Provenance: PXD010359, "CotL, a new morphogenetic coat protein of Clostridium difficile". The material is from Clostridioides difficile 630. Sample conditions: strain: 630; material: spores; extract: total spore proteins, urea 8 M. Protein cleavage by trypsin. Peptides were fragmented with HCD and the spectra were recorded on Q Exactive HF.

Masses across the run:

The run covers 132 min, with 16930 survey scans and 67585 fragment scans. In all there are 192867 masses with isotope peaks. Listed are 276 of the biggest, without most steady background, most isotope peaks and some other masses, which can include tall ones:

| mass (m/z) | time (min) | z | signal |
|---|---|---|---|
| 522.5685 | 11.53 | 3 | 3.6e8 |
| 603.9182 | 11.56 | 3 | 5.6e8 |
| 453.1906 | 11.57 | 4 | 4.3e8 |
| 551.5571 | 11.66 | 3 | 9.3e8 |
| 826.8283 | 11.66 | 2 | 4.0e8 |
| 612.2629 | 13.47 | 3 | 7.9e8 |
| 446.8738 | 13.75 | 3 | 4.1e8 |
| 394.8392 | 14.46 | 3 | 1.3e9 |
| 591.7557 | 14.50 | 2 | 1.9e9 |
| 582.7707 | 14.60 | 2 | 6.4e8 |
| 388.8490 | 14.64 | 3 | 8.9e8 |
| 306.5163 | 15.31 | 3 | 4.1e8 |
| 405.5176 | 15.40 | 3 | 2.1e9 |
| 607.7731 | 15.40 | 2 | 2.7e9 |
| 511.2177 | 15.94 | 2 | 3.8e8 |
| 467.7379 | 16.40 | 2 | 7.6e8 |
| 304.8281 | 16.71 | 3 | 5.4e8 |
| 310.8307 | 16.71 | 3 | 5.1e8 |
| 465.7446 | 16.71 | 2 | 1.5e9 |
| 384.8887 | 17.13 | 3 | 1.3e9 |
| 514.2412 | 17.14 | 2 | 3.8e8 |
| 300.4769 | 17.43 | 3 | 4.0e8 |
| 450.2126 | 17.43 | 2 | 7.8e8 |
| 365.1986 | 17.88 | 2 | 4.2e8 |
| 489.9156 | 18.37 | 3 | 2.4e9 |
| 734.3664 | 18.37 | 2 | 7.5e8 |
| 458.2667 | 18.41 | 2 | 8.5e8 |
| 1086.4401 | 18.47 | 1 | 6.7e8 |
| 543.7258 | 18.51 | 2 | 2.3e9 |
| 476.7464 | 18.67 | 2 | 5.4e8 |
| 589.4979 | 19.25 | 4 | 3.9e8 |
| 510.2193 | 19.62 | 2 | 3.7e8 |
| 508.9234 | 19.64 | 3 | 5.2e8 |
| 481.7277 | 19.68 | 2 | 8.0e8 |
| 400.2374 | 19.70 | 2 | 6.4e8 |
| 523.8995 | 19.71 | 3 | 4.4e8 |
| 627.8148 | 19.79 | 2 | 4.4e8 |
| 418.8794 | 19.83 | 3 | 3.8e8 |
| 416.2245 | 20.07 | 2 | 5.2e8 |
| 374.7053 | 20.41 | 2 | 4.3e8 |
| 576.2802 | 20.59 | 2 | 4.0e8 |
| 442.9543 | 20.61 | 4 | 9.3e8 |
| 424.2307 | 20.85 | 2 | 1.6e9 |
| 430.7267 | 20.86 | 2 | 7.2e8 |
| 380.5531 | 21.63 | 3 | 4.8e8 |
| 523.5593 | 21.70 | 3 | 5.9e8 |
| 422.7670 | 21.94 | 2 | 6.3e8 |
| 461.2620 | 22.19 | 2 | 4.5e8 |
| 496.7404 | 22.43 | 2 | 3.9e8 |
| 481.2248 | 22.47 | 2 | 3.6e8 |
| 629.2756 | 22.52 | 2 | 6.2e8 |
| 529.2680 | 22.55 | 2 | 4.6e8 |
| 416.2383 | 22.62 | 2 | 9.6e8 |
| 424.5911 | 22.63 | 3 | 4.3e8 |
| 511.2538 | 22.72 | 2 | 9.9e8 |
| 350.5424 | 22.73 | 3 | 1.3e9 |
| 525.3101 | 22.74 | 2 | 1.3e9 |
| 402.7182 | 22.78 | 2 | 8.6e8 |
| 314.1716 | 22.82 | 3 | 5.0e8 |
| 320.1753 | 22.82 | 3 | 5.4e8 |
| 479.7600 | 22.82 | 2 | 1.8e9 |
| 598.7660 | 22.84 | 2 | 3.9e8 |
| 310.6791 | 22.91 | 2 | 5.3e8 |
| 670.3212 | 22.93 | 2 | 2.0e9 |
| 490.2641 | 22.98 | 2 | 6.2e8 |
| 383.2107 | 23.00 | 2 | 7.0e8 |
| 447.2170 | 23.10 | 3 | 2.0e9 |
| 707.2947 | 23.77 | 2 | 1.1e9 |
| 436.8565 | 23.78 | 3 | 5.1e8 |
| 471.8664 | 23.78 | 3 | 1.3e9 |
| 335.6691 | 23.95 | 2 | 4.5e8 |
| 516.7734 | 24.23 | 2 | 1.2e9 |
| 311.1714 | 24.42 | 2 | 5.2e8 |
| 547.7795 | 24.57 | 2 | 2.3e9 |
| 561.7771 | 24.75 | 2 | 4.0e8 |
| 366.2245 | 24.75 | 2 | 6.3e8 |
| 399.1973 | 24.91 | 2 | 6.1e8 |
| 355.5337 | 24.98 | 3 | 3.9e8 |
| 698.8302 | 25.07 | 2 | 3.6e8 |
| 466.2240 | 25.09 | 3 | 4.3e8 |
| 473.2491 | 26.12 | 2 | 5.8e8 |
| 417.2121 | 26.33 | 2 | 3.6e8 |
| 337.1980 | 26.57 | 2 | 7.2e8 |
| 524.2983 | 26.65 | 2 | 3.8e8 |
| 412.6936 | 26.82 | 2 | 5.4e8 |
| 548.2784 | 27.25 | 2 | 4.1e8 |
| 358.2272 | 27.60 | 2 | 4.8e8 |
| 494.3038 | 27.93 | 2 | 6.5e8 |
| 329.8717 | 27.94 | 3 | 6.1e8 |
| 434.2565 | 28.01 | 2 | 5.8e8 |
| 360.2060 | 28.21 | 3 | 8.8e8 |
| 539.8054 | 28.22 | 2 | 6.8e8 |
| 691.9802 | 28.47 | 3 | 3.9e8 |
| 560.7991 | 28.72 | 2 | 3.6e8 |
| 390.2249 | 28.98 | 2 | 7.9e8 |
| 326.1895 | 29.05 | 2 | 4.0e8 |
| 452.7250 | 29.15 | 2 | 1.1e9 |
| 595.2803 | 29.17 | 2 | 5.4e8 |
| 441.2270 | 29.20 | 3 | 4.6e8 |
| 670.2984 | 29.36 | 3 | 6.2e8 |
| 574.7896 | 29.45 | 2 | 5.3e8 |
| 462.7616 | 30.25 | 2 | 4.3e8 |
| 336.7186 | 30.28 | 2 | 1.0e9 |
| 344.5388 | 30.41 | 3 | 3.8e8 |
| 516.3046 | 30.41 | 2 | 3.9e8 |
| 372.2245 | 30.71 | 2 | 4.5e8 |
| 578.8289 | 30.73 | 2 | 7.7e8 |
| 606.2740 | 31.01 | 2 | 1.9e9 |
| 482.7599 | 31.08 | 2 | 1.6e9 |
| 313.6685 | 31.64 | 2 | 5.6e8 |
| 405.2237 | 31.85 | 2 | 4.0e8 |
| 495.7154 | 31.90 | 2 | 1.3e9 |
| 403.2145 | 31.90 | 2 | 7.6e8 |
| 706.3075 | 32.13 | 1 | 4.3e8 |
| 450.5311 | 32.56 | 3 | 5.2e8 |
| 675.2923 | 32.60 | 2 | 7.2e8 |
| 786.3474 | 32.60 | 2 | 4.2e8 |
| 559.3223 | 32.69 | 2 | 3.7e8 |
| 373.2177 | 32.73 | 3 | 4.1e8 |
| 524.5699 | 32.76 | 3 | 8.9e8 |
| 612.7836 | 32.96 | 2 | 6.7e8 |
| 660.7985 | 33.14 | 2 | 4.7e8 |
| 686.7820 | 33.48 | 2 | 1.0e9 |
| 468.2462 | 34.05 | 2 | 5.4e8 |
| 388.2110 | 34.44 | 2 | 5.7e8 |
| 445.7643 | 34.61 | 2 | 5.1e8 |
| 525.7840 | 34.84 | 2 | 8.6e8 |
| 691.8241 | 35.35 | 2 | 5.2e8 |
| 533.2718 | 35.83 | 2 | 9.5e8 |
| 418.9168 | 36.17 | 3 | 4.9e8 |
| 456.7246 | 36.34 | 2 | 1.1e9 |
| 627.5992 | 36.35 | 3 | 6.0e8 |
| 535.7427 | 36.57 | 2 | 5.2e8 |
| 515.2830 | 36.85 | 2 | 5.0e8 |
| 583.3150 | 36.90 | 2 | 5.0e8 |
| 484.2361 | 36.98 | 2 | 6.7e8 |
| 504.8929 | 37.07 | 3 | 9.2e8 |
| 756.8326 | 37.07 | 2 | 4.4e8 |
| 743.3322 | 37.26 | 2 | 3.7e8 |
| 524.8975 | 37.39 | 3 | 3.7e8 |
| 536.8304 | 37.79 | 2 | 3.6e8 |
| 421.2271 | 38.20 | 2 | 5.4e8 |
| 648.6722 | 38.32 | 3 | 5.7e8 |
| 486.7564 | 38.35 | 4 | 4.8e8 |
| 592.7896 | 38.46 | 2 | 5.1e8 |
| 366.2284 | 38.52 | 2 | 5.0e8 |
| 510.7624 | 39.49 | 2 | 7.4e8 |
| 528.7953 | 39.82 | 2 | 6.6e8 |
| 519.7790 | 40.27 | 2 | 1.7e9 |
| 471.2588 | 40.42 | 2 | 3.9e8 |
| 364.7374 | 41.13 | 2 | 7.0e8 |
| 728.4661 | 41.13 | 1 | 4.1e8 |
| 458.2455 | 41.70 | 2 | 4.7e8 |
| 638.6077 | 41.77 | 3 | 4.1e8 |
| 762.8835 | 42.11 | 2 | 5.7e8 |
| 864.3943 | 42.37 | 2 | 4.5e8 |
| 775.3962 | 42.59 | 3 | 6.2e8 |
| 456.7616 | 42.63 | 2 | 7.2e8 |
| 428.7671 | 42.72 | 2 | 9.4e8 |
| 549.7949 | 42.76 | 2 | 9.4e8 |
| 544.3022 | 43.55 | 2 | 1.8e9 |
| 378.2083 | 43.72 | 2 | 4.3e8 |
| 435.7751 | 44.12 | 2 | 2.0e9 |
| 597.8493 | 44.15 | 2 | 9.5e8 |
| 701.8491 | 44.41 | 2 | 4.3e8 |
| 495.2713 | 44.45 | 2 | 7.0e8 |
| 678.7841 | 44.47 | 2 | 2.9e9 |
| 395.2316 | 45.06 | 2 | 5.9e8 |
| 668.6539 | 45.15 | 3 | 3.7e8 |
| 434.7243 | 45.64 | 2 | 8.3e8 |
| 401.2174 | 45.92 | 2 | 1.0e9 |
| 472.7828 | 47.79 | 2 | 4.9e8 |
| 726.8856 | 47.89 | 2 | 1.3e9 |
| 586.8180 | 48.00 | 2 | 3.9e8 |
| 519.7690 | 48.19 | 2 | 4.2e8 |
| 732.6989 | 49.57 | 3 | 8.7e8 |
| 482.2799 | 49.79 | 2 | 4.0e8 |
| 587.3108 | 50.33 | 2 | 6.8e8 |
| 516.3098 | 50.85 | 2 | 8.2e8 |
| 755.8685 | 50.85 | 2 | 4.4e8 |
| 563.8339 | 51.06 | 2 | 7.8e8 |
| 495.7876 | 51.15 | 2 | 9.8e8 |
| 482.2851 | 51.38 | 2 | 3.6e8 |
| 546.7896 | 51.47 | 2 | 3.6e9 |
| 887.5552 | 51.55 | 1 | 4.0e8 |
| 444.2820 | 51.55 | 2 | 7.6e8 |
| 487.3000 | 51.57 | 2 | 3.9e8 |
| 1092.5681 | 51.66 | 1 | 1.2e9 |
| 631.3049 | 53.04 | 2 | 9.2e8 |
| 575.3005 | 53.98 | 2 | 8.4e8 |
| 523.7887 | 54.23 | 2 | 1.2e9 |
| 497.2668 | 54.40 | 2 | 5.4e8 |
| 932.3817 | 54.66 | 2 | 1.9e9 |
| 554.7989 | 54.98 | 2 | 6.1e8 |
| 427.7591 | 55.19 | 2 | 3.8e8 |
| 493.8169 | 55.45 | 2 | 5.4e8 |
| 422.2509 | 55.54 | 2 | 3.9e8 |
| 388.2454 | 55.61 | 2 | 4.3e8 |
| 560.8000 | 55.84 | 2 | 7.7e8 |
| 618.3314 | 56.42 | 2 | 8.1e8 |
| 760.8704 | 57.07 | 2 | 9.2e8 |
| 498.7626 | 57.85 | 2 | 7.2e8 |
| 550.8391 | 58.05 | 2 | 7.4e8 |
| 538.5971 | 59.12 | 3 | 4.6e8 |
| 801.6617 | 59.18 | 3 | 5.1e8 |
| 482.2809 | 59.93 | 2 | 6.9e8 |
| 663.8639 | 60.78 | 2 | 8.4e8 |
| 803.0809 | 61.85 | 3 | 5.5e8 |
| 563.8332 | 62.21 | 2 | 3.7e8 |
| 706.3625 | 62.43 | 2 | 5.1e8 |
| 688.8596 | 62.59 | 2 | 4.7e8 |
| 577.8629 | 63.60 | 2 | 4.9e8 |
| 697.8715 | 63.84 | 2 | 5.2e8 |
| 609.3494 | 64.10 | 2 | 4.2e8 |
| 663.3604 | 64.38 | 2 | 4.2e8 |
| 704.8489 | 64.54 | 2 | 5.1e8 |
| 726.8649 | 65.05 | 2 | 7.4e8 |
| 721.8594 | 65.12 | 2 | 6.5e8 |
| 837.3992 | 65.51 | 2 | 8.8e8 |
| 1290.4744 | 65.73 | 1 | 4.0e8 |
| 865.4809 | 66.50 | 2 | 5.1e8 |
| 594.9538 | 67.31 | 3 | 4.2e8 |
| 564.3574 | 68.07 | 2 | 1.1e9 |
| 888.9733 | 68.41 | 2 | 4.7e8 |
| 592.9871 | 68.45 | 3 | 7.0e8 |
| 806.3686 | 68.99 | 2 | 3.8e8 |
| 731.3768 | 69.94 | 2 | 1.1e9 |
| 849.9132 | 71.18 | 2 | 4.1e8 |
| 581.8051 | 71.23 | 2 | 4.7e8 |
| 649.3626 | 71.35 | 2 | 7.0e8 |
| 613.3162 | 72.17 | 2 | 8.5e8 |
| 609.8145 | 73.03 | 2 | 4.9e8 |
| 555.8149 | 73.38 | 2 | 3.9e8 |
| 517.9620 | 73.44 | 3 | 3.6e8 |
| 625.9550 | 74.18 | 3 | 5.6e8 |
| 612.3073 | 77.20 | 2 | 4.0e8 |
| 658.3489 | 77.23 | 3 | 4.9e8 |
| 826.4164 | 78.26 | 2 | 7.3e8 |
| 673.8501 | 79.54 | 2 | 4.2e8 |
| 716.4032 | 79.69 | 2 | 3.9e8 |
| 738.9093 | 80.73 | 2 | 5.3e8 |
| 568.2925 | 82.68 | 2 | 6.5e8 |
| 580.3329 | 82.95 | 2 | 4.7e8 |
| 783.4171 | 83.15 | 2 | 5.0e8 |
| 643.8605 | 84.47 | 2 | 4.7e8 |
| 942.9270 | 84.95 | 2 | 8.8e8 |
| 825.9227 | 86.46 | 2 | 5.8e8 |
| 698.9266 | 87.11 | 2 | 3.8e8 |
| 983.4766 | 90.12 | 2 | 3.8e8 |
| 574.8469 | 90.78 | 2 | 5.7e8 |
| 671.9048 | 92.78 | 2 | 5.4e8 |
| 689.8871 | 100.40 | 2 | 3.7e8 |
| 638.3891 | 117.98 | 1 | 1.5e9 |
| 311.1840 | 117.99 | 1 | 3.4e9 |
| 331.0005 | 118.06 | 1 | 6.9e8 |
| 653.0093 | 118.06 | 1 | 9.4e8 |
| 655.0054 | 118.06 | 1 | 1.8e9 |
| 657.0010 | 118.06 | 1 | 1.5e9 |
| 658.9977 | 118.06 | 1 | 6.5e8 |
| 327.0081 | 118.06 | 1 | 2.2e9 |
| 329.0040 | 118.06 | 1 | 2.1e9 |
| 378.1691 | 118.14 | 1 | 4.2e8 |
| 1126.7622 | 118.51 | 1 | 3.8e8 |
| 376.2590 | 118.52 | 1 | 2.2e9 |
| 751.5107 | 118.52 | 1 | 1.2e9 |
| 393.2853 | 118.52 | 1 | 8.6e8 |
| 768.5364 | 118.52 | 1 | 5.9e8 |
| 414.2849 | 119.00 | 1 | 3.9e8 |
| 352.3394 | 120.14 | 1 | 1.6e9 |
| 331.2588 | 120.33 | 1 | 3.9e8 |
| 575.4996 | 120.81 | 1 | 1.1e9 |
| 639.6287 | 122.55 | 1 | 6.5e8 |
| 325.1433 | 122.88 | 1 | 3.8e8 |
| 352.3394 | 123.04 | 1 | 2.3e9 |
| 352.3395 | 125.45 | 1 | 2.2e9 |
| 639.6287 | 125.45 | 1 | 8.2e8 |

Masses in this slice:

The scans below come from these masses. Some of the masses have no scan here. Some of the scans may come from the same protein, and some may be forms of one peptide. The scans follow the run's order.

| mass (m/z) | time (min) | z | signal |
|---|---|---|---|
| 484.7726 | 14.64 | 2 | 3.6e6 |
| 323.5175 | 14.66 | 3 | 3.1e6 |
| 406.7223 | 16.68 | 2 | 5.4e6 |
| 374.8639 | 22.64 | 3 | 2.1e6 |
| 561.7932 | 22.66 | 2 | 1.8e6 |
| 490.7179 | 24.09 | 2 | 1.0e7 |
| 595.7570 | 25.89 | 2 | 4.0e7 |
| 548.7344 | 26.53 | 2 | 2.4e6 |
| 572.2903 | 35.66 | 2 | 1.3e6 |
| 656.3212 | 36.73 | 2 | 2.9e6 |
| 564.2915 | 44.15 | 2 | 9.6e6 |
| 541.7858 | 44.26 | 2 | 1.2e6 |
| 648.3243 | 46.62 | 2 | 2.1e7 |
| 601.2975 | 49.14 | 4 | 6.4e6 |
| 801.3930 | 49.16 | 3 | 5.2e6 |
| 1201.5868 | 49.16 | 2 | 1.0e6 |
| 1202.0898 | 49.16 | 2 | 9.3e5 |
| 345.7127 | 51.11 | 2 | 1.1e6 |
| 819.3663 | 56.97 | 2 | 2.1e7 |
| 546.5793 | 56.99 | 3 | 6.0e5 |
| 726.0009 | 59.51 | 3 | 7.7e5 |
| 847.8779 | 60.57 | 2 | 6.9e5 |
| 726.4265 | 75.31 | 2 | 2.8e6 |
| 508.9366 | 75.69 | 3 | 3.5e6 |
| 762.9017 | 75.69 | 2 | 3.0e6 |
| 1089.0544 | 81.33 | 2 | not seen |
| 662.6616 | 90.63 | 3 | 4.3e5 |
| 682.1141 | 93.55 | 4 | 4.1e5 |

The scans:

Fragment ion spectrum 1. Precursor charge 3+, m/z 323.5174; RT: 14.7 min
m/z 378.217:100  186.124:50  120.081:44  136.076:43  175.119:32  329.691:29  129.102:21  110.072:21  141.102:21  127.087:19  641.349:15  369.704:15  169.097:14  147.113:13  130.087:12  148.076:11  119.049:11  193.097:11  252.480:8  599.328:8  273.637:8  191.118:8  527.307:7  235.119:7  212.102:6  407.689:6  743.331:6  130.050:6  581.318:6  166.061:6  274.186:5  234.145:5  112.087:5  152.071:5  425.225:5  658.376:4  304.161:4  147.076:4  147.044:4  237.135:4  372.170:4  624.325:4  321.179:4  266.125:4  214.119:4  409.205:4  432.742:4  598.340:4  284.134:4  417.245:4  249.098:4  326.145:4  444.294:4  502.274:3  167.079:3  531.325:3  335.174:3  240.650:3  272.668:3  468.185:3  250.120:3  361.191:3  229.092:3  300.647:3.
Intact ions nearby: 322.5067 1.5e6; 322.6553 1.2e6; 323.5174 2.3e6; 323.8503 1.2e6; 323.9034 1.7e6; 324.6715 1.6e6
What it could be:
1) NVPNNVRR [very high]
From: Ferredoxin (CD630_02950, Q18D37)
Peak annotations:
| m/z | ion |
|---|---|
| 175.119 | y1 |
| 272.668 | y4(2+) |
| 658.376 | y5 |
| 329.691 | y5(2+) |
| 378.217 | y6(2+) |
| 252.480 | y6(3+) |
| 214.119 | b2 |
| 527.307 | y4-17 |
| 641.349 | y5-17 |
| 321.179 | y5-17(2+) |
| 369.704 | y6-17(2+) |
| 186.124 | a2 |
| 326.145 | internal-PNN |
| 581.318 | internal-PNNVR |
| 112.087 | imm. R-17 |

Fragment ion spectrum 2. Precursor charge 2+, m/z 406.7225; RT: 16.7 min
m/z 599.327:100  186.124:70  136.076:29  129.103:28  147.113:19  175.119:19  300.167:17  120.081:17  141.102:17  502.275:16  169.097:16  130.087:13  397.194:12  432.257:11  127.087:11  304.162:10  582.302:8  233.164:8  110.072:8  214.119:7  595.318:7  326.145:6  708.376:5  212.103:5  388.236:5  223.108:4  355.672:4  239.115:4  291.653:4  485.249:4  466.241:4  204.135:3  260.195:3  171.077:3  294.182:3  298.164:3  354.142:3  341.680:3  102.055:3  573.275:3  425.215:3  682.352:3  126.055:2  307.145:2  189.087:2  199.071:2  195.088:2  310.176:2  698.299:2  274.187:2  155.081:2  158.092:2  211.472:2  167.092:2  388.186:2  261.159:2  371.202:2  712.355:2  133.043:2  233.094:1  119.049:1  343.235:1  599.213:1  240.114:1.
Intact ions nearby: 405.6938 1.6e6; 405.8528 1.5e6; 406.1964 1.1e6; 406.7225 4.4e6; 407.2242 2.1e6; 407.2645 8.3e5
Against scan 1, the neutral mass is about 156.10 Da lighter. The peaks in common include that scan's b2 and y1. Moved by the same mass, divided by the ion's charge: that scan's y5 to 502.275 (y4 here), y6(2+) to 300.167 (y5(2+) here).
What it could be:
1) NVPNNVR [moderate]
From: Ferredoxin (CD630_02950, Q18D37), if the peptide is right
Peak annotations:
| m/z | ion |
|---|---|
| 175.119 | y1 |
| 274.187 | y2 |
| 502.275 | y4 |
| 599.327 | y5 |
| 300.167 | y5(2+) |
| 214.119 | b2 |
| 425.215 | b4 |
| 158.092 | y1-17 |
| 371.202 | y3-17 |
| 485.249 | y4-17 |
| 582.302 | y5-17 |
| 291.653 | y5-17(2+) |
| 186.124 | a2 |
| 212.103 | internal-PN |
| 326.145 | internal-PNN |

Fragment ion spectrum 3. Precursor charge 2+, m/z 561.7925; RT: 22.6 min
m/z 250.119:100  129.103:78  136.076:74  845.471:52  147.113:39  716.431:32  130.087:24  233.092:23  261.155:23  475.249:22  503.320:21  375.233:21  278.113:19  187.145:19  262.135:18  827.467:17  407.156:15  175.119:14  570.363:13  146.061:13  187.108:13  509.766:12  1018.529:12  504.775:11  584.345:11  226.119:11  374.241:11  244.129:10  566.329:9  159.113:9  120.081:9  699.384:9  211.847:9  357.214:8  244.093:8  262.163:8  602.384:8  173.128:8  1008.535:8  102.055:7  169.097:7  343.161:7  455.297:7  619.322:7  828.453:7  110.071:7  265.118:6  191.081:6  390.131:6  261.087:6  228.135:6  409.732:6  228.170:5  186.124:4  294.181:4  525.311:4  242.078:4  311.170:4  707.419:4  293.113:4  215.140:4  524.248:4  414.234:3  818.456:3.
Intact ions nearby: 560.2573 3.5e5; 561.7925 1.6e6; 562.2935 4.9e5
What it could be:
1) NYENVKIDK [very high]
From: Ferredoxin (CD630_02950, Q18D37)
Peak annotations:
| m/z | ion |
|---|---|
| 147.113 | y1 |
| 503.320 | y4 |
| 602.384 | y5 |
| 716.431 | y6 |
| 845.471 | y7 |
| 1008.535 | y8 |
| 504.775 | y8(2+) |
| 278.113 | b2 |
| 407.156 | b3 |
| 129.103 | y1-18 |
| 130.087 | y1-17 |
| 244.129 | y2-18 |
| 357.214 | y3-18 |
| 827.467 | y7-18 |
| 828.453 | y7-17 |
| 414.234 | y7-18(2+) |
| 261.087 | b2-17 |
| 390.131 | b3-17 |
| 250.119 | a2 |
| 228.170 | internal-VK |
| 244.093 | internal-EN |
| 265.118 | internal-YE-28 |
| 293.113 | internal-YE |
| 343.161 | internal-ENV |
| 455.297 | internal-NVKI |
| 102.055 | imm. E |
| 136.076 | imm. Y |

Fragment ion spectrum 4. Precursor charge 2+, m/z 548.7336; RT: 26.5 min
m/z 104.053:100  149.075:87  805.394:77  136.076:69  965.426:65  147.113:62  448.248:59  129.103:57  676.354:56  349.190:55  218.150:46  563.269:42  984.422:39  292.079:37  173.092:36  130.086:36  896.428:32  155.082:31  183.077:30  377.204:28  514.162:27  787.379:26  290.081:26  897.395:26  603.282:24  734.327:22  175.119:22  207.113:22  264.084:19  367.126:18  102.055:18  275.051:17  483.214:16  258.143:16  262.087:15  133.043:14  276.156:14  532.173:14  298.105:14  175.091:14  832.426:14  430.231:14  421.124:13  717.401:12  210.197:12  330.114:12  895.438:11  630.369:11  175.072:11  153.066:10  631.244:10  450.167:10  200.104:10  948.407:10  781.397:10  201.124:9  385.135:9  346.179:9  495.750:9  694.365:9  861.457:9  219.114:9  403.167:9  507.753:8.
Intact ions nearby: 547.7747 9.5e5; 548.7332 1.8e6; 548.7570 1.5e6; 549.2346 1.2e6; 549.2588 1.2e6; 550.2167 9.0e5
What it could be:
1) MC[Carbamidomethyl]ELDATEK [very high]
From: Muramoyltetrapeptide carboxypeptidase,S66 family (CD630_13990, Q18BR8)
Peak annotations:
| m/z | ion |
|---|---|
| 147.113 | y1 |
| 276.156 | y2 |
| 377.204 | y3 |
| 563.269 | y5 |
| 676.354 | y6 |
| 805.394 | y7 |
| 965.426 | y8 |
| 483.214 | y8(2+) |
| 292.079 | b2 |
| 421.124 | b3 |
| 129.103 | y1-18 |
| 130.086 | y1-17 |
| 258.143 | y2-18 |
| 430.231 | y4-18 |
| 787.379 | y7-18 |
| 948.407 | y8-17 |
| 264.084 | a2 |
| 155.082 | internal-AT-18 |
| 173.092 | internal-AT |
| 262.087 | internal-C[Carbamidomethyl]E-28 |
| 290.081 | internal-C[Carbamidomethyl]E |
| 403.167 | internal-C[Carbamidomethyl]EL |
| 102.055 | imm. E |
| 104.053 | imm. M |
| 133.043 | imm. C(cam) |

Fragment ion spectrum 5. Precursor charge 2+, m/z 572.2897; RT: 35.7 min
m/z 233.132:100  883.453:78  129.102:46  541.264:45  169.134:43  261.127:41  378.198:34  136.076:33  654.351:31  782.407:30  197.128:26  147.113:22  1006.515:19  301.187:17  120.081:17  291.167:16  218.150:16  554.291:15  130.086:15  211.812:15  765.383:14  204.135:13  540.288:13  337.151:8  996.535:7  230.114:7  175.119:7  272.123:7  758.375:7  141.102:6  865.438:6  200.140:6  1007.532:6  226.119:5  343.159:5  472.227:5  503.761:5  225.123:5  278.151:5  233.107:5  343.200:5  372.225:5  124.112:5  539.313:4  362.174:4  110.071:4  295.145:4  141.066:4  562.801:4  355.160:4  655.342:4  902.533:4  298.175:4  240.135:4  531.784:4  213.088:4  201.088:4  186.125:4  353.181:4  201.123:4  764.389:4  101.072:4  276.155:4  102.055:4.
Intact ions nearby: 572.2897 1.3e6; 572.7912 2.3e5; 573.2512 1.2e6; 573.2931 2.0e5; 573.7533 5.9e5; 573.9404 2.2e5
What it could be:
1) M[Oxidation]LTQLYSSGK [very high]
From: Muramoyltetrapeptide carboxypeptidase,S66 family (CD630_13990, Q18BR8)
Peak annotations:
| m/z | ion |
|---|---|
| 147.113 | y1 |
| 204.135 | y2 |
| 291.167 | y3 |
| 378.198 | y4 |
| 541.264 | y5 |
| 654.351 | y6 |
| 782.407 | y7 |
| 883.453 | y8 |
| 996.535 | y9 |
| 261.127 | b2 |
| 362.174 | b3 |
| 129.102 | y1-18 |
| 130.086 | y1-17 |
| 186.125 | y2-18 |
| 764.389 | y7-18 |
| 765.383 | y7-17 |
| 865.438 | y8-18 |
| 197.128 | b2-64 |
| 298.175 | b3-64 |
| 472.227 | b4-18 |
| 233.132 | a2 |
| 540.288 | parent-64(2+) |
| 230.114 | internal-TQ |
| 343.200 | internal-LTQ |
| 101.072 | imm. Q |
| 136.076 | imm. Y |

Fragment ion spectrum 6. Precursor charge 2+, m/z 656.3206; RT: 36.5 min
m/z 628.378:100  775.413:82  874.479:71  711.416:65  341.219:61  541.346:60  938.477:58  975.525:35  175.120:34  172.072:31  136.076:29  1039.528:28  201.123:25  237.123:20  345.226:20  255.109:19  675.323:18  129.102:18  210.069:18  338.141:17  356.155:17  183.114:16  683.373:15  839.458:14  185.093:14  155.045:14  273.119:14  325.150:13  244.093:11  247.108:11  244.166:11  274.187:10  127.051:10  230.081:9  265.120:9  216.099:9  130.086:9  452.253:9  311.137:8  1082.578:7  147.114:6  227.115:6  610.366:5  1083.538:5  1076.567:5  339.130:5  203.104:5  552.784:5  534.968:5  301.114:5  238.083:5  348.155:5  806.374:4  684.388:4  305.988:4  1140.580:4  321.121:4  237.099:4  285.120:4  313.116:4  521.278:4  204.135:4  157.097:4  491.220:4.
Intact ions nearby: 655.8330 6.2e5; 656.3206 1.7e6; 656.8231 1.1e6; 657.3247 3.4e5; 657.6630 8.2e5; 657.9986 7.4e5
What it could be:
1) GNTTYM[Oxidation]SPVAVR [very high]
From: Ferredoxin (CD630_02950, Q18D37)
Peak annotations:
| m/z | ion |
|---|---|
| 175.120 | y1 |
| 274.187 | y2 |
| 345.226 | y3 |
| 541.346 | y5 |
| 628.378 | y6 |
| 775.413 | y7 |
| 938.477 | y8 |
| 1039.528 | y9 |
| 1140.580 | y10 |
| 172.072 | b2 |
| 273.119 | b3 |
| 610.366 | y6-18 |
| 711.416 | y7-64 |
| 874.479 | y8-64 |
| 975.525 | y9-64 |
| 1076.567 | y10-64 |
| 155.045 | b2-17 |
| 255.109 | b3-18 |
| 356.155 | b4-18 |
| 157.097 | internal-SP-28 |
| 185.093 | internal-SP |
| 203.104 | internal-TT |
| 216.099 | internal-NT |
| 237.123 | internal-TY-28 |
| 247.108 | internal-TY-18 |
| 265.120 | internal-TY |
| 136.076 | imm. Y |

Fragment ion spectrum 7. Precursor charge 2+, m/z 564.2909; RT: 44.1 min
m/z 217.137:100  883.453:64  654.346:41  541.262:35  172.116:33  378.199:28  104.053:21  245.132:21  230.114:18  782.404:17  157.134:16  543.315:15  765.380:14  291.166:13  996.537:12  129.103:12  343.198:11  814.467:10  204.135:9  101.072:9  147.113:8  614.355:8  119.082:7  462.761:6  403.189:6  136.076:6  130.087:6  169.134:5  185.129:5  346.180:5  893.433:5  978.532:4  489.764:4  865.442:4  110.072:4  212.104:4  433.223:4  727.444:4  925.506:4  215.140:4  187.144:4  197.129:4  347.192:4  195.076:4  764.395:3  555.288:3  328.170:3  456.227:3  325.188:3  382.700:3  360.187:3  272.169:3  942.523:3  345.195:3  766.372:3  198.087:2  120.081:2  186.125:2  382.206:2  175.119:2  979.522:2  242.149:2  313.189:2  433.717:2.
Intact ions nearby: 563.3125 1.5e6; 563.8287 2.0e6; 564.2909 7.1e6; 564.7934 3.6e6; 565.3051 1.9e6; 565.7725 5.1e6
Relative to scan 5, the neutral mass is about 16.00 Da lighter. Recurring here: that scan's y2, y3, y4, y5, y6, y7, y8 and y9. Moved by the same mass: that scan's b2 to 245.132, b3 to 346.180.
What it could be:
1) MLTQLYSSGK [very high]
From: Muramoyltetrapeptide carboxypeptidase,S66 family (CD630_13990, Q18BR8)
Peak annotations:
| m/z | ion |
|---|---|
| 147.113 | y1 |
| 204.135 | y2 |
| 291.166 | y3 |
| 378.199 | y4 |
| 541.262 | y5 |
| 654.346 | y6 |
| 782.404 | y7 |
| 883.453 | y8 |
| 996.537 | y9 |
| 245.132 | b2 |
| 346.180 | b3 |
| 129.103 | y1-18 |
| 130.087 | y1-17 |
| 186.125 | y2-18 |
| 360.187 | y4-18 |
| 764.395 | y7-18 |
| 765.380 | y7-17 |
| 382.700 | y7-18(2+) |
| 865.442 | y8-18 |
| 433.223 | y8-18(2+) |
| 433.717 | y8-17(2+) |
| 978.532 | y9-18 |
| 489.764 | y9-18(2+) |
| 328.170 | b3-18 |
| 456.227 | b4-18 |
| 217.137 | a2 |
| 555.288 | parent-18(2+) |
| 187.144 | internal-LT-28 |
| 197.129 | internal-LT-18 |
| 212.104 | internal-TQ-18 |
| 215.140 | internal-LT |
| 230.114 | internal-TQ |
| 242.149 | internal-QL |
| 325.188 | internal-LTQ-18 |
| 343.198 | internal-LTQ |
| 101.072 | imm. Q |
| 104.053 | imm. M |
| 136.076 | imm. Y |

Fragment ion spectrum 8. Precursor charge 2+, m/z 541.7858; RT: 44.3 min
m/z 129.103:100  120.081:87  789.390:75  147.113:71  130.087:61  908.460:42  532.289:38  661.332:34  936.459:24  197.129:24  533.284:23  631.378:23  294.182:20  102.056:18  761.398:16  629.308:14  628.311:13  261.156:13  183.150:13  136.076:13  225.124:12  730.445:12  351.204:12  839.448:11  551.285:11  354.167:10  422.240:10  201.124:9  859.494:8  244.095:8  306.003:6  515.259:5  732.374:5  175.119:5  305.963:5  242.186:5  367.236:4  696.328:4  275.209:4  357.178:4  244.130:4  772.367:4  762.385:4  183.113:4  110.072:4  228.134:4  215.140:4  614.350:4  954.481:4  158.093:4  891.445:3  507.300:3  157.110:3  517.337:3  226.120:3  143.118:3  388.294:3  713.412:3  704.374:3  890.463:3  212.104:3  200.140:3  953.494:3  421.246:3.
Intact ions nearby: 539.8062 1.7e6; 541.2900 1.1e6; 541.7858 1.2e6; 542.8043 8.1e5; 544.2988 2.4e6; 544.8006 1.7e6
What it could be:
1) RLFDEAGFK [very high]
From: Ferredoxin (CD630_02950, Q18D37)
Peak annotations:
| m/z | ion |
|---|---|
| 147.113 | y1 |
| 294.182 | y2 |
| 351.204 | y3 |
| 422.240 | y4 |
| 551.285 | y5 |
| 532.289 | b4 |
| 661.332 | b5 |
| 732.374 | b6 |
| 789.390 | b7 |
| 936.459 | b8 |
| 129.103 | y1-18 |
| 130.087 | y1-17 |
| 908.460 | y8-18 |
| 515.259 | b4-17 |
| 772.367 | b7-17 |
| 704.374 | a6 |
| 761.398 | a7 |
| 102.056 | imm. E |
| 120.081 | imm. F |

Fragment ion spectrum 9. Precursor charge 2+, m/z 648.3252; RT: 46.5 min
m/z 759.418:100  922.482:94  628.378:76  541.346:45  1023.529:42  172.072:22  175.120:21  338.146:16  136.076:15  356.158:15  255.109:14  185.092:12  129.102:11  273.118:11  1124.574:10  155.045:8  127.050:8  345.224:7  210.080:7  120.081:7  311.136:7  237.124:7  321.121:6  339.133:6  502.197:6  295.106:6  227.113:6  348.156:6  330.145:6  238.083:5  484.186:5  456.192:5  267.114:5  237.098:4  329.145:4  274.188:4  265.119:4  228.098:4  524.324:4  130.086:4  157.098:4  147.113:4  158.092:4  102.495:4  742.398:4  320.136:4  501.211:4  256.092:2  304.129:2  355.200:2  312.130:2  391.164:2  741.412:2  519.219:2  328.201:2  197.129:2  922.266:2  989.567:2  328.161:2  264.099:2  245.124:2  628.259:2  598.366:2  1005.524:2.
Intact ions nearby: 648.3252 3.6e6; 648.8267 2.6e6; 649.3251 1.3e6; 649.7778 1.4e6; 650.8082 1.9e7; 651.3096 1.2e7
Against scan 6, the neutral mass is about 15.99 Da lighter. Shared peaks include that scan's b2, b3, y1, y2, y3, y5 and y6. Moved by the same mass: that scan's y7 to 759.418, y8 to 922.482, y9 to 1023.529, y10 to 1124.574.
What it could be:
1) GNTTYMSPVAVR [very high]
From: Ferredoxin (CD630_02950, Q18D37)
Peak annotations:
| m/z | ion |
|---|---|
| 175.120 | y1 |
| 274.188 | y2 |
| 345.224 | y3 |
| 541.346 | y5 |
| 628.378 | y6 |
| 759.418 | y7 |
| 922.482 | y8 |
| 1023.529 | y9 |
| 1124.574 | y10 |
| 172.072 | b2 |
| 273.118 | b3 |
| 158.092 | y1-17 |
| 328.201 | y3-17 |
| 524.324 | y5-17 |
| 741.412 | y7-18 |
| 742.398 | y7-17 |
| 1005.524 | y9-18 |
| 155.045 | b2-17 |
| 255.109 | b3-18 |
| 256.092 | b3-17 |
| 356.158 | b4-18 |
| 519.219 | b5-18 |
| 245.124 | a3 |
| 157.098 | internal-SP-28 |
| 185.092 | internal-SP |
| 197.129 | internal-PV |
| 237.124 | internal-TY-28 |
| 265.119 | internal-TY |
| 355.200 | internal-SPVA |
| 136.076 | imm. Y |

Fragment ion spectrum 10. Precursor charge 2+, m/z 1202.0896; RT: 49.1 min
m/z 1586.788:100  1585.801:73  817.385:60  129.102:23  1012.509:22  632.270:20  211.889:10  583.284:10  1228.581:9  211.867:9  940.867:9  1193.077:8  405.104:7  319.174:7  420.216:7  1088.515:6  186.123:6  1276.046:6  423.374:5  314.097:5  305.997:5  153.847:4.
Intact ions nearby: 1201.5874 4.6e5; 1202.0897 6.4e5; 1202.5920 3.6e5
What it could be:
1) VKDC[Carbamidomethyl]EGKPFLTDTNTLYTGSR picked at isotope +1 [high]
From: Ferredoxin (CD630_02950, Q18D37)
Peak annotations:
| m/z | ion |
|---|---|
| 319.174 | y3 |
| 420.216 | y4 |
| 583.284 | y5 |
| 1012.509 | y9 |
| 1228.581 | y11 |
| 1585.801 | y14 |
| 632.270 | b5 |
| 817.385 | b7 |
| 1193.077 | parent-17(2+) |
| 186.123 | internal-GK |
| 405.104 | internal-DC[Carbamidomethyl]E |

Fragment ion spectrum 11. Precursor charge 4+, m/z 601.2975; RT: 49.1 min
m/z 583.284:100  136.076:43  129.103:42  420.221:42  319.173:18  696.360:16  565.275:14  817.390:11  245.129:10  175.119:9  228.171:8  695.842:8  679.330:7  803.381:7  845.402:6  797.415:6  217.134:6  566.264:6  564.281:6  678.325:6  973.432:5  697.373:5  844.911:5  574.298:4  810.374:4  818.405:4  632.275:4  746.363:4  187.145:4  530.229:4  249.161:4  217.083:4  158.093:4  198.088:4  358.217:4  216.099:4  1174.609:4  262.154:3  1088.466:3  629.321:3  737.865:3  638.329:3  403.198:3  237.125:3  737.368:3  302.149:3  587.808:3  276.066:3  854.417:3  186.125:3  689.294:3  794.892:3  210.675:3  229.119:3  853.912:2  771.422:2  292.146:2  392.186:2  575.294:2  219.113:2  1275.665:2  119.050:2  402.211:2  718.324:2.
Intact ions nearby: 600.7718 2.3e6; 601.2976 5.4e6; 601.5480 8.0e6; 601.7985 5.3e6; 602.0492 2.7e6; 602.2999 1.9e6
What it could be:
1) VKDC[Carbamidomethyl]EGKPFLTDTNTLYTGSR [very high]
From: Ferredoxin (CD630_02950, Q18D37)
Peak annotations:
| m/z | ion |
|---|---|
| 175.119 | y1 |
| 262.154 | y2 |
| 319.173 | y3 |
| 420.221 | y4 |
| 583.284 | y5 |
| 292.146 | y5(2+) |
| 696.360 | y6 |
| 797.415 | y7 |
| 564.281 | y10(2+) |
| 228.171 | b2 |
| 632.275 | b5 |
| 689.294 | b6 |
| 817.390 | b7 |
| 1174.609 | b10 |
| 587.808 | b10(2+) |
| 1275.665 | b11 |
| 638.329 | b11(2+) |
| 695.842 | b12(2+) |
| 746.363 | b13(2+) |
| 803.381 | b14(2+) |
| 853.912 | b15(2+) |
| 158.093 | y1-17 |
| 245.129 | y2-17 |
| 302.149 | y3-17 |
| 402.211 | y4-18 |
| 403.198 | y4-17 |
| 565.275 | y5-18 |
| 566.264 | y5-17 |
| 679.330 | y6-17 |
| 629.321 | b11-18(2+) |
| 737.368 | b13-18(2+) |
| 844.911 | b15-18(2+) |
| 845.402 | b15-17(2+) |
| 186.125 | internal-GK |
| 198.088 | internal-TN-18 |
| 216.099 | internal-TN |
| 217.083 | internal-TD |
| 276.066 | internal-DC[Carbamidomethyl] |
| 358.217 | internal-PFL |
| 136.076 | imm. Y |
| 737.865 | b13-18(2+)+i |
| 854.417 | b15(2+)+i |

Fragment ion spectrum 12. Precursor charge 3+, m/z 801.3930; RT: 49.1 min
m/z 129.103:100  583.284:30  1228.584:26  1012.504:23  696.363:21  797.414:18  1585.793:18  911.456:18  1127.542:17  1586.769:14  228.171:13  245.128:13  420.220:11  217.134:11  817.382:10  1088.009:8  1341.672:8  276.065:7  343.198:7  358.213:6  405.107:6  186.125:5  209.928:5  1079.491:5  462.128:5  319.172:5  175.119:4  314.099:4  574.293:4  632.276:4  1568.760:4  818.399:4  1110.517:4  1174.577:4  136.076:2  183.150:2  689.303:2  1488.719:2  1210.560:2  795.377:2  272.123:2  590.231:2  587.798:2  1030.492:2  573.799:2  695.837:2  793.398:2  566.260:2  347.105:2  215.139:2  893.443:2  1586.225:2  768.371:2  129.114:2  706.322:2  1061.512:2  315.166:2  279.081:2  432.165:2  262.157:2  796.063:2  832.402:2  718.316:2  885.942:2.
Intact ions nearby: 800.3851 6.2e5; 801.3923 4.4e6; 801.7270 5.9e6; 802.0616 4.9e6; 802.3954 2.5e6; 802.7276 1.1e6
Same neutral mass as scan 11, in a different charge state and at about the same time. The peaks in common include scan 11's b10(2+), b12(2+), y1, y3, y4, y5, y6 and y7.
What it could be:
1) VKDC[Carbamidomethyl]EGKPFLTDTNTLYTGSR [very high]
From: Ferredoxin (CD630_02950, Q18D37)
Peak annotations:
| m/z | ion |
|---|---|
| 175.119 | y1 |
| 319.172 | y3 |
| 420.220 | y4 |
| 583.284 | y5 |
| 696.363 | y6 |
| 797.414 | y7 |
| 911.456 | y8 |
| 1012.504 | y9 |
| 1127.542 | y10 |
| 1228.584 | y11 |
| 1341.672 | y12 |
| 1488.719 | y13 |
| 1585.793 | y14 |
| 793.398 | y14(2+) |
| 885.942 | y16(2+) |
| 1030.492 | y18(2+) |
| 1088.009 | y19(2+) |
| 768.371 | y20(3+) |
| 228.171 | b2 |
| 343.198 | b3 |
| 632.276 | b5 |
| 689.303 | b6 |
| 817.382 | b7 |
| 1061.512 | b9 |
| 1174.577 | b10 |
| 587.798 | b10(2+) |
| 695.837 | b12(2+) |
| 245.128 | y2-17 |
| 566.260 | y5-17 |
| 893.443 | y8-18 |
| 1110.517 | y10-17 |
| 1210.560 | y11-18 |
| 1568.760 | y14-17 |
| 1079.491 | y19-17(2+) |
| 795.377 | parent-18(3+) |
| 186.125 | internal-GK |
| 215.139 | internal-LT |
| 276.065 | internal-DC[Carbamidomethyl] |
| 315.166 | internal-EGK |
| 347.105 | internal-C[Carbamidomethyl]EG |
| 358.213 | internal-PFL |
| 405.107 | internal-DC[Carbamidomethyl]E |
| 462.128 | internal-DC[Carbamidomethyl]EG |
| 129.114 | imm. R |
| 136.076 | imm. Y |

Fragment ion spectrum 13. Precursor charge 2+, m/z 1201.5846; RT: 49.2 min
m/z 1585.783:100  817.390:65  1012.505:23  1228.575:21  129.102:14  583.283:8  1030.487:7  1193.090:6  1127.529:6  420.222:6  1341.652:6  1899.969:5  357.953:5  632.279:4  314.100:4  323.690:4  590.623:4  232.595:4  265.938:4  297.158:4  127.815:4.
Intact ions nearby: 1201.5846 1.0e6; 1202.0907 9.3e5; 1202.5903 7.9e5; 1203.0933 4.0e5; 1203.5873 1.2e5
The same neutral mass as scan 12, at another charge and at about the same time. Recurring here: scan 12's y4, y5, y9, y10, y11, y12, y14 and y18(2+).
What it could be:
1) VKDC[Carbamidomethyl]EGKPFLTDTNTLYTGSR [very high]
From: Ferredoxin (CD630_02950, Q18D37)
Peak annotations:
| m/z | ion |
|---|---|
| 420.222 | y4 |
| 583.283 | y5 |
| 1012.505 | y9 |
| 1127.529 | y10 |
| 1228.575 | y11 |
| 1341.652 | y12 |
| 1585.783 | y14 |
| 1899.969 | y17 |
| 1030.487 | y18(2+) |
| 632.279 | b5 |
| 817.390 | b7 |
| 1193.090 | parent-17(2+) |

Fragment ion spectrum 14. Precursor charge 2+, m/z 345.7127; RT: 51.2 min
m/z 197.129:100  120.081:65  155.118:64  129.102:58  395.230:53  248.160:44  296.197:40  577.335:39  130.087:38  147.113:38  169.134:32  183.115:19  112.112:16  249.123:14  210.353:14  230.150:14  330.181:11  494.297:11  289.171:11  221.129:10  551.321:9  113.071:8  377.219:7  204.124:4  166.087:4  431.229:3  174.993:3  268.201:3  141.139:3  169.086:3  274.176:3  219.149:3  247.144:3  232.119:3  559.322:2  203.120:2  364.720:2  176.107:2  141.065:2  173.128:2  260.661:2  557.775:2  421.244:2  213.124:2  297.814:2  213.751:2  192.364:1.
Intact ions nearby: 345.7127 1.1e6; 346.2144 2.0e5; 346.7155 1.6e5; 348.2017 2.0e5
What it could be: no peptide assigned

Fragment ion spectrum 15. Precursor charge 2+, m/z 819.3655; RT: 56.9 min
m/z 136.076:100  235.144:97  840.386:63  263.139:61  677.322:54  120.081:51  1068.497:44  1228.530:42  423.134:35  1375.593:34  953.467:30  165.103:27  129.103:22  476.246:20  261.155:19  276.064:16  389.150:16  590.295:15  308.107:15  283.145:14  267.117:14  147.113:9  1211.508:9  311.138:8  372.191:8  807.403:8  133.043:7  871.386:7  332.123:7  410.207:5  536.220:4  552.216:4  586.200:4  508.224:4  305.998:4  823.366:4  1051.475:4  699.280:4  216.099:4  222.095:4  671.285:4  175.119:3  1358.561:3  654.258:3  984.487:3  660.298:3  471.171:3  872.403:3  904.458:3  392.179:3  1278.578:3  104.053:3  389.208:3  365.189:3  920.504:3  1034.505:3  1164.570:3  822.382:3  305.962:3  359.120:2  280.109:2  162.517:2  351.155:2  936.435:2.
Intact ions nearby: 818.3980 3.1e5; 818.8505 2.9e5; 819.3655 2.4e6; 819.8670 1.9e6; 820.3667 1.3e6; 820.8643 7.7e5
What it could be:
1) VYFC[Carbamidomethyl]DLYSNSQNK [very high]
From: Ferredoxin (CD630_02950, Q18D37)
Peak annotations:
| m/z | ion |
|---|---|
| 147.113 | y1 |
| 261.155 | y2 |
| 476.246 | y4 |
| 590.295 | y5 |
| 677.322 | y6 |
| 840.386 | y7 |
| 953.467 | y8 |
| 1068.497 | y9 |
| 1228.530 | y10 |
| 1375.593 | y11 |
| 263.139 | b2 |
| 410.207 | b3 |
| 129.103 | y1-18 |
| 372.191 | y3-17 |
| 660.298 | y6-17 |
| 822.382 | y7-18 |
| 823.366 | y7-17 |
| 936.435 | y8-17 |
| 1051.475 | y9-17 |
| 1211.508 | y10-17 |
| 1358.561 | y11-17 |
| 235.144 | a2 |
| 216.099 | internal-SQ |
| 276.064 | internal-C[Carbamidomethyl]D |
| 280.109 | internal-FC[Carbamidomethyl]-28 |
| 283.145 | internal-YF-28 |
| 308.107 | internal-FC[Carbamidomethyl] |
| 311.138 | internal-YF |
| 389.150 | internal-C[Carbamidomethyl]DL |
| 392.179 | internal-DLY |
| 423.134 | internal-FC[Carbamidomethyl]D |
| 471.171 | internal-YFC[Carbamidomethyl] |
| 536.220 | internal-FC[Carbamidomethyl]DL |
| 552.216 | internal-C[Carbamidomethyl]DLY |
| 586.200 | internal-YFC[Carbamidomethyl]D |
| 120.081 | imm. F |
| 133.043 | imm. C(cam) |
| 136.076 | imm. Y |

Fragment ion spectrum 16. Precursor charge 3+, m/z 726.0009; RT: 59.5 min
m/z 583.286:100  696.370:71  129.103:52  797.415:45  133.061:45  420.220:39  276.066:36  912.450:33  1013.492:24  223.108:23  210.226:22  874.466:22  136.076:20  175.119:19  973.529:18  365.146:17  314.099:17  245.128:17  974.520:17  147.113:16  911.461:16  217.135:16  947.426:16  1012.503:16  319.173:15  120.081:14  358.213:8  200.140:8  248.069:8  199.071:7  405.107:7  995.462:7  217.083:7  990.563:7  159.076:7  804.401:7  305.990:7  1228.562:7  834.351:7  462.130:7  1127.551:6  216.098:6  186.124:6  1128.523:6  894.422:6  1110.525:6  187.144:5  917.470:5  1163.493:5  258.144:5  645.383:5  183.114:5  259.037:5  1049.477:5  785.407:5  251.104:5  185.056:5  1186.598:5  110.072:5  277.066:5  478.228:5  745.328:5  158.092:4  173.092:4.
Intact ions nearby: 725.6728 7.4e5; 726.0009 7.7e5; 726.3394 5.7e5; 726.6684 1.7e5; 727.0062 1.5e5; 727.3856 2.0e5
Compared with scan 12, the neutral mass is about 226.18 Da lighter. The peaks in common include scan 12's y1, y3, y4, y5, y6 and y7.
What it could be:
1) DC[Carbamidomethyl]EGKPFLTDTN[Deamidated]TLYTGSR [high]
From: Ferredoxin (CD630_02950, Q18D37)
Peak annotations:
| m/z | ion |
|---|---|
| 175.119 | y1 |
| 319.173 | y3 |
| 420.220 | y4 |
| 583.286 | y5 |
| 696.370 | y6 |
| 797.415 | y7 |
| 912.450 | y8 |
| 1013.492 | y9 |
| 1128.523 | y10 |
| 276.066 | b2 |
| 405.107 | b3 |
| 462.130 | b4 |
| 834.351 | b7 |
| 947.426 | b8 |
| 1163.493 | b10 |
| 158.092 | y1-17 |
| 245.128 | y2-17 |
| 894.422 | y8-18 |
| 1110.525 | y10-18 |
| 248.069 | a2 |
| 159.076 | internal-TG |
| 186.124 | internal-GK |
| 199.071 | internal-TD-18 |
| 217.083 | internal-TD |
| 358.213 | internal-PFL |
| 120.081 | imm. F |
| 136.076 | imm. Y |

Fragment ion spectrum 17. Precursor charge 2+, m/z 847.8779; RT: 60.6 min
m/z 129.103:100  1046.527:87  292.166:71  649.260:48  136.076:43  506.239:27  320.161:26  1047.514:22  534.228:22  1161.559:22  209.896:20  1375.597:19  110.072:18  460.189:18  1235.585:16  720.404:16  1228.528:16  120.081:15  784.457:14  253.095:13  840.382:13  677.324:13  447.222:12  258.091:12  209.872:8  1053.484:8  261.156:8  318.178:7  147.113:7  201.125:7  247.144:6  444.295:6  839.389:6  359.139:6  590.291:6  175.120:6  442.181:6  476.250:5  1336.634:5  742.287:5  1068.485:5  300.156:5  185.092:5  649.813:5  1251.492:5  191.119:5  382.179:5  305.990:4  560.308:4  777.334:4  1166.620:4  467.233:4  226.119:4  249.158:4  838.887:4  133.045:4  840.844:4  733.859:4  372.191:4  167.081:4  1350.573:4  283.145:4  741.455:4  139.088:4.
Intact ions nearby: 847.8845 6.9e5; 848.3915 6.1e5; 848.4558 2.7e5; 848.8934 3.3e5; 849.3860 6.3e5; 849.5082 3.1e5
Against scan 15, the neutral mass is about 57.02 Da heavier. Shared peaks include scan 15's y1, y2, y4, y5, y6, y7, y10 and y11. Shifted by that mass: scan 15's b2 to 320.161, b3 to 467.233.
What it could be:
1) [Carbamidomethyl]-VYFC[Carbamidomethyl]DLYSNSQNK [moderate]
From: Ferredoxin (CD630_02950, Q18D37), if the peptide is right
Peak annotations:
| m/z | ion |
|---|---|
| 147.113 | y1 |
| 261.156 | y2 |
| 476.250 | y4 |
| 590.291 | y5 |
| 677.324 | y6 |
| 840.382 | y7 |
| 1228.528 | y10 |
| 1375.597 | y11 |
| 320.161 | b2 |
| 467.233 | b3 |
| 742.287 | b5 |
| 372.191 | y3-17 |
| 129.103 | a1 |
| 292.166 | a2 |
| 120.081 | imm. F |
| 133.045 | imm. C(cam) |
| 136.076 | imm. Y |

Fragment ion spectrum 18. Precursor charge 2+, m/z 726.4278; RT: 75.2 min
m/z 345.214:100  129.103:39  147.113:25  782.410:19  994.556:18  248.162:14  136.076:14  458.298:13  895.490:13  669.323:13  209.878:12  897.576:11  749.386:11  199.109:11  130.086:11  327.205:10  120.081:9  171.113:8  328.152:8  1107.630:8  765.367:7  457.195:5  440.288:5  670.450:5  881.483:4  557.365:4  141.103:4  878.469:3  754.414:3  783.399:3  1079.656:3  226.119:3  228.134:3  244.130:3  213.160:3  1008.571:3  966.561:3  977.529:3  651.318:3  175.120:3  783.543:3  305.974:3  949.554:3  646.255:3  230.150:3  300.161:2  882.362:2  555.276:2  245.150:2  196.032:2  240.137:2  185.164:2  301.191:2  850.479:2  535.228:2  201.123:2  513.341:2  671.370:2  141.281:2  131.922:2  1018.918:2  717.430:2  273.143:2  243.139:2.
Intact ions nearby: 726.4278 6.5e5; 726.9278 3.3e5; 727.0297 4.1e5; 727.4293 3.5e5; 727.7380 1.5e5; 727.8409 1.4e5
What it could be: unassigned

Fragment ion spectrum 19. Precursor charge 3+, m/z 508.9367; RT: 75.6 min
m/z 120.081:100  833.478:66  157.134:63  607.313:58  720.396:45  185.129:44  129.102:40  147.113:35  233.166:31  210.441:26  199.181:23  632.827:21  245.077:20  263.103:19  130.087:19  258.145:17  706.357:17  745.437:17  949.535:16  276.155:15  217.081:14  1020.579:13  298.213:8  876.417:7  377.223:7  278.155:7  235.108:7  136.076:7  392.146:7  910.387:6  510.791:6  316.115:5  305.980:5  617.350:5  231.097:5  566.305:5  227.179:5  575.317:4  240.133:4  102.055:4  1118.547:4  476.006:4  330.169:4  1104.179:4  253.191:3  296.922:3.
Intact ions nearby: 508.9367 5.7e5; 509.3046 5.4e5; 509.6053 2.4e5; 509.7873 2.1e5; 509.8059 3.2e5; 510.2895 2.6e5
What it could be:
1) LFDEAGFKDLIEK [very high]
From: Ferredoxin (CD630_02950, Q18D37)
Peak annotations:
| m/z | ion |
|---|---|
| 147.113 | y1 |
| 276.155 | y2 |
| 617.350 | y5 |
| 745.437 | y6 |
| 949.535 | y8 |
| 1020.579 | y9 |
| 510.791 | y9(2+) |
| 575.317 | y10(2+) |
| 632.827 | y11(2+) |
| 706.357 | y12(2+) |
| 129.102 | y1-18 |
| 130.087 | y1-17 |
| 258.145 | y2-18 |
| 566.305 | y10-18(2+) |
| 1118.547 | b10-18 |
| 233.166 | a2 |
| 316.115 | internal-DEA |
| 392.146 | internal-FDE |
| 102.055 | imm. E |
| 120.081 | imm. F |

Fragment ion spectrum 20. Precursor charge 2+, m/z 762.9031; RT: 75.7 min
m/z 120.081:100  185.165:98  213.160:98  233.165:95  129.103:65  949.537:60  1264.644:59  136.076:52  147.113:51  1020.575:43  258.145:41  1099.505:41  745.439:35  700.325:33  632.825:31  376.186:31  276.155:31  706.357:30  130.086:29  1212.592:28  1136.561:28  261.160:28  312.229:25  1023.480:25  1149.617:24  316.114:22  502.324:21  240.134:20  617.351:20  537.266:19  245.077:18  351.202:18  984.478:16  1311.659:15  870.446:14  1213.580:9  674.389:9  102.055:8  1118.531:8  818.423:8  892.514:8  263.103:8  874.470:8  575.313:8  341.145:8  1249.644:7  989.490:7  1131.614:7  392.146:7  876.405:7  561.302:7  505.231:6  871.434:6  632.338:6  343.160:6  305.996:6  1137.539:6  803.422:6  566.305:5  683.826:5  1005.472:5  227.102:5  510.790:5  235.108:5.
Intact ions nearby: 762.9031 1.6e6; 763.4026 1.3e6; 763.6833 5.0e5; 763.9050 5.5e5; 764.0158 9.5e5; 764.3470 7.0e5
Same neutral mass as scan 19, in a different charge state and at about the same time. The peaks in common include scan 19's y5, y6, y8, y9, y9(2+), y10(2+), y11(2+) and y12(2+).
What it could be:
1) LFDEAGFKDLIEK [very high]
From: Ferredoxin (CD630_02950, Q18D37)
Peak annotations:
| m/z | ion |
|---|---|
| 147.113 | y1 |
| 276.155 | y2 |
| 502.324 | y4 |
| 617.351 | y5 |
| 745.439 | y6 |
| 892.514 | y7 |
| 949.537 | y8 |
| 1020.575 | y9 |
| 510.790 | y9(2+) |
| 1149.617 | y10 |
| 575.313 | y10(2+) |
| 1264.644 | y11 |
| 632.825 | y11(2+) |
| 706.357 | y12(2+) |
| 261.160 | b2 |
| 376.186 | b3 |
| 505.231 | b4 |
| 1023.480 | b9 |
| 1136.561 | b10 |
| 1249.644 | b11 |
| 129.103 | y1-18 |
| 130.086 | y1-17 |
| 258.145 | y2-18 |
| 1131.614 | y10-18 |
| 566.305 | y10-18(2+) |
| 1005.472 | b9-18 |
| 233.165 | a2 |
| 235.108 | internal-FD-28 |
| 245.077 | internal-DE |
| 263.103 | internal-FD |
| 316.114 | internal-DEA |
| 392.146 | internal-FDE |
| 102.055 | imm. E |
| 120.081 | imm. F |

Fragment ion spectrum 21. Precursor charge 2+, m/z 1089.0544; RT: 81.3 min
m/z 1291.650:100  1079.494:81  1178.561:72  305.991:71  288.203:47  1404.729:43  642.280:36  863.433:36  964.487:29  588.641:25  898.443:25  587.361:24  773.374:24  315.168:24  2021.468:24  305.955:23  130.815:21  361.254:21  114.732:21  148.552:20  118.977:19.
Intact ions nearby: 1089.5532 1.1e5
What it could be:
1) NSIESELIIVDTGSTDNTIR [high]
From: Glycosyltransferase (CD630_02400, Q18CX6)
Peak annotations:
| m/z | ion |
|---|---|
| 288.203 | y2 |
| 863.433 | y8 |
| 964.487 | y9 |
| 1079.494 | y10 |
| 1178.561 | y11 |
| 1291.650 | y12 |
| 1404.729 | y13 |
| 315.168 | b3 |
| 773.374 | b7 |
| 642.280 | b6-18 |

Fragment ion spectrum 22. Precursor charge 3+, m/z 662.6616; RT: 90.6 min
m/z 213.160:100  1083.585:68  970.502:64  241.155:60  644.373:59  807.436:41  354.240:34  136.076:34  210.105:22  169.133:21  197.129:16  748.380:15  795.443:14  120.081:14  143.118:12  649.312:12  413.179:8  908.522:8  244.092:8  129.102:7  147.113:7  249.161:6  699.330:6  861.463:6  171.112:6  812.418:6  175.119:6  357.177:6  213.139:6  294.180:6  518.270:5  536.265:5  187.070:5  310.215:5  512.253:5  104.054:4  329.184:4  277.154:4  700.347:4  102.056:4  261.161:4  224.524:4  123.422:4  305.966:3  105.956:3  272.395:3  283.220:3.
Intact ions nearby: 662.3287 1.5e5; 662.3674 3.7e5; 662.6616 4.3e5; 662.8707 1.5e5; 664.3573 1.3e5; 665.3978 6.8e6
What it could be:
1) IGGEIYNSSAMIVMSHFK picked at isotope +2 [high]
From: Ferredoxin (CD630_02950, Q18D37)
Peak annotations:
| m/z | ion |
|---|---|
| 147.113 | y1 |
| 294.180 | y2 |
| 518.270 | y4 |
| 649.312 | y5 |
| 748.380 | y6 |
| 861.463 | y7 |
| 171.112 | b2 |
| 357.177 | b4 |
| 129.102 | y1-18 |
| 277.154 | y2-17 |
| 143.118 | a2 |
| 102.056 | imm. E |
| 104.054 | imm. M |
| 120.081 | imm. F |
| 136.076 | imm. Y |

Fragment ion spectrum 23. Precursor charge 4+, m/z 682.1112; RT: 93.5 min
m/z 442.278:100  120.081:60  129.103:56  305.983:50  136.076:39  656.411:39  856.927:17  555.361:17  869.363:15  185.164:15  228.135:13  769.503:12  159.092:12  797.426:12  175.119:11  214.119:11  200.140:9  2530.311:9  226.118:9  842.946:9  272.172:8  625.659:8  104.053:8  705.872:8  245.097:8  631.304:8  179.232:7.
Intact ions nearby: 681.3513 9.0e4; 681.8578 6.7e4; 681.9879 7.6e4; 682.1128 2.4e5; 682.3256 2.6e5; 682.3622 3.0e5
What it could be:
1) VNKPSIYN[Deamidated]LQSGHC[Carbamidomethyl]IPM[Oxidation]ITIPLGR [low]
2) VNKPSIYNLQ[Deamidated]SGHC[Carbamidomethyl]IPM[Oxidation]ITIPLGR [very low]
3) VN[Deamidated]KPSIYNLQSGHC[Carbamidomethyl]IPM[Oxidation]ITIPLGR [very low]
From: Muramoyltetrapeptide carboxypeptidase,S66 family (CD630_13990, Q18BR8)
Peak annotations for the first candidate:
| m/z | ion |
|---|---|
| 175.119 | y1 |
| 442.278 | y4 |
| 555.361 | y5 |
| 656.411 | y6 |
| 769.503 | y7 |
| 214.119 | b2 |
| 856.927 | b15(2+) |
| 245.097 | internal-PM[Oxidation] |
| 104.053 | imm. M |
| 136.076 | imm. Y |

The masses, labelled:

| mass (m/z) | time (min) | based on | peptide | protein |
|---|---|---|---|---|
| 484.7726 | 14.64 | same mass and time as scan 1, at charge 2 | NVPNNVRR | Ferredoxin (Q18D37) |
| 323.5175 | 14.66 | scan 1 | NVPNNVRR | Ferredoxin (Q18D37) |
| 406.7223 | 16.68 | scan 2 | NVPNNVR (uncertain) | Ferredoxin (Q18D37), if the peptide is right |
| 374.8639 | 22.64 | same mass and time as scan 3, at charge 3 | NYENVKIDK | Ferredoxin (Q18D37) |
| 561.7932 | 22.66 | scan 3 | NYENVKIDK | Ferredoxin (Q18D37) |
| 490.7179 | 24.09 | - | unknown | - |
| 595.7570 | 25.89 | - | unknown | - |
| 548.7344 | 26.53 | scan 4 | MC[Carbamidomethyl]ELDATEK | Muramoyltetrapeptide carboxypeptidase,S66 family (Q18BR8) |
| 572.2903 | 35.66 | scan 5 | M[Oxidation]LTQLYSSGK | Muramoyltetrapeptide carboxypeptidase,S66 family (Q18BR8) |
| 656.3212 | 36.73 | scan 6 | GNTTYM[Oxidation]SPVAVR | Ferredoxin (Q18D37) |
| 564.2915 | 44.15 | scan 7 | MLTQLYSSGK | Muramoyltetrapeptide carboxypeptidase,S66 family (Q18BR8) |
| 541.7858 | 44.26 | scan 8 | RLFDEAGFK | Ferredoxin (Q18D37) |
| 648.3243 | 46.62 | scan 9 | GNTTYMSPVAVR | Ferredoxin (Q18D37) |
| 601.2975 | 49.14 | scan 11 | VKDC[Carbamidomethyl]EGKPFLTDTNTLYTGSR | Ferredoxin (Q18D37) |
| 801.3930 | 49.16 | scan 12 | VKDC[Carbamidomethyl]EGKPFLTDTNTLYTGSR | Ferredoxin (Q18D37) |
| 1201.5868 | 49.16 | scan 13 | VKDC[Carbamidomethyl]EGKPFLTDTNTLYTGSR | Ferredoxin (Q18D37) |
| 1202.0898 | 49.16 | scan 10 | VKDC[Carbamidomethyl]EGKPFLTDTNTLYTGSR picked at isotope +1 | Ferredoxin (Q18D37) |
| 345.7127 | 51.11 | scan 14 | unknown | - |
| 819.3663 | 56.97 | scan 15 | VYFC[Carbamidomethyl]DLYSNSQNK | Ferredoxin (Q18D37) |
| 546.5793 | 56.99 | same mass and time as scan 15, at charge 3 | VYFC[Carbamidomethyl]DLYSNSQNK | Ferredoxin (Q18D37) |
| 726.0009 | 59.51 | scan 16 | DC[Carbamidomethyl]EGKPFLTDTN[Deamidated]TLYTGSR | Ferredoxin (Q18D37) |
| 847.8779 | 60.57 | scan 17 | [Carbamidomethyl]-VYFC[Carbamidomethyl]DLYSNSQNK (uncertain) | Ferredoxin (Q18D37), if the peptide is right |
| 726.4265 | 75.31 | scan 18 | unknown | - |
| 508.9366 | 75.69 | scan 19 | LFDEAGFKDLIEK | Ferredoxin (Q18D37) |
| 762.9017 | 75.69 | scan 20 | LFDEAGFKDLIEK | Ferredoxin (Q18D37) |
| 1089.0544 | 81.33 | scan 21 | NSIESELIIVDTGSTDNTIR | Glycosyltransferase (Q18CX6) |
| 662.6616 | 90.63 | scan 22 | IGGEIYNSSAMIVMSHFK picked at isotope +2 | Ferredoxin (Q18D37) |
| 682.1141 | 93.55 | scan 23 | VNKPSIYN[Deamidated]LQSGHC[Carbamidomethyl]IPM[Oxidation]ITIPLGR (uncertain) | Muramoyltetrapeptide carboxypeptidase,S66 family (Q18BR8) |

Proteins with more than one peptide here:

- Scans 1, 3, 6, 8, 9, 10, 11, 12, 13, 15, 16, 19, 20 and 22: 9 peptides of Ferredoxin (CD630_02950, Q18D37). These scans cover residues 6-39, 53-64, 70-90, 124-132 and 140-157 of its 357 residues. Scans 2 and 17 may belong here too.
- Scans 4, 5, 7 and 23: 3 peptides of Muramoyltetrapeptide carboxypeptidase,S66 family (CD630_13990, Q18BR8). These scans cover residues 208-217 and 249-281 of its 287 residues.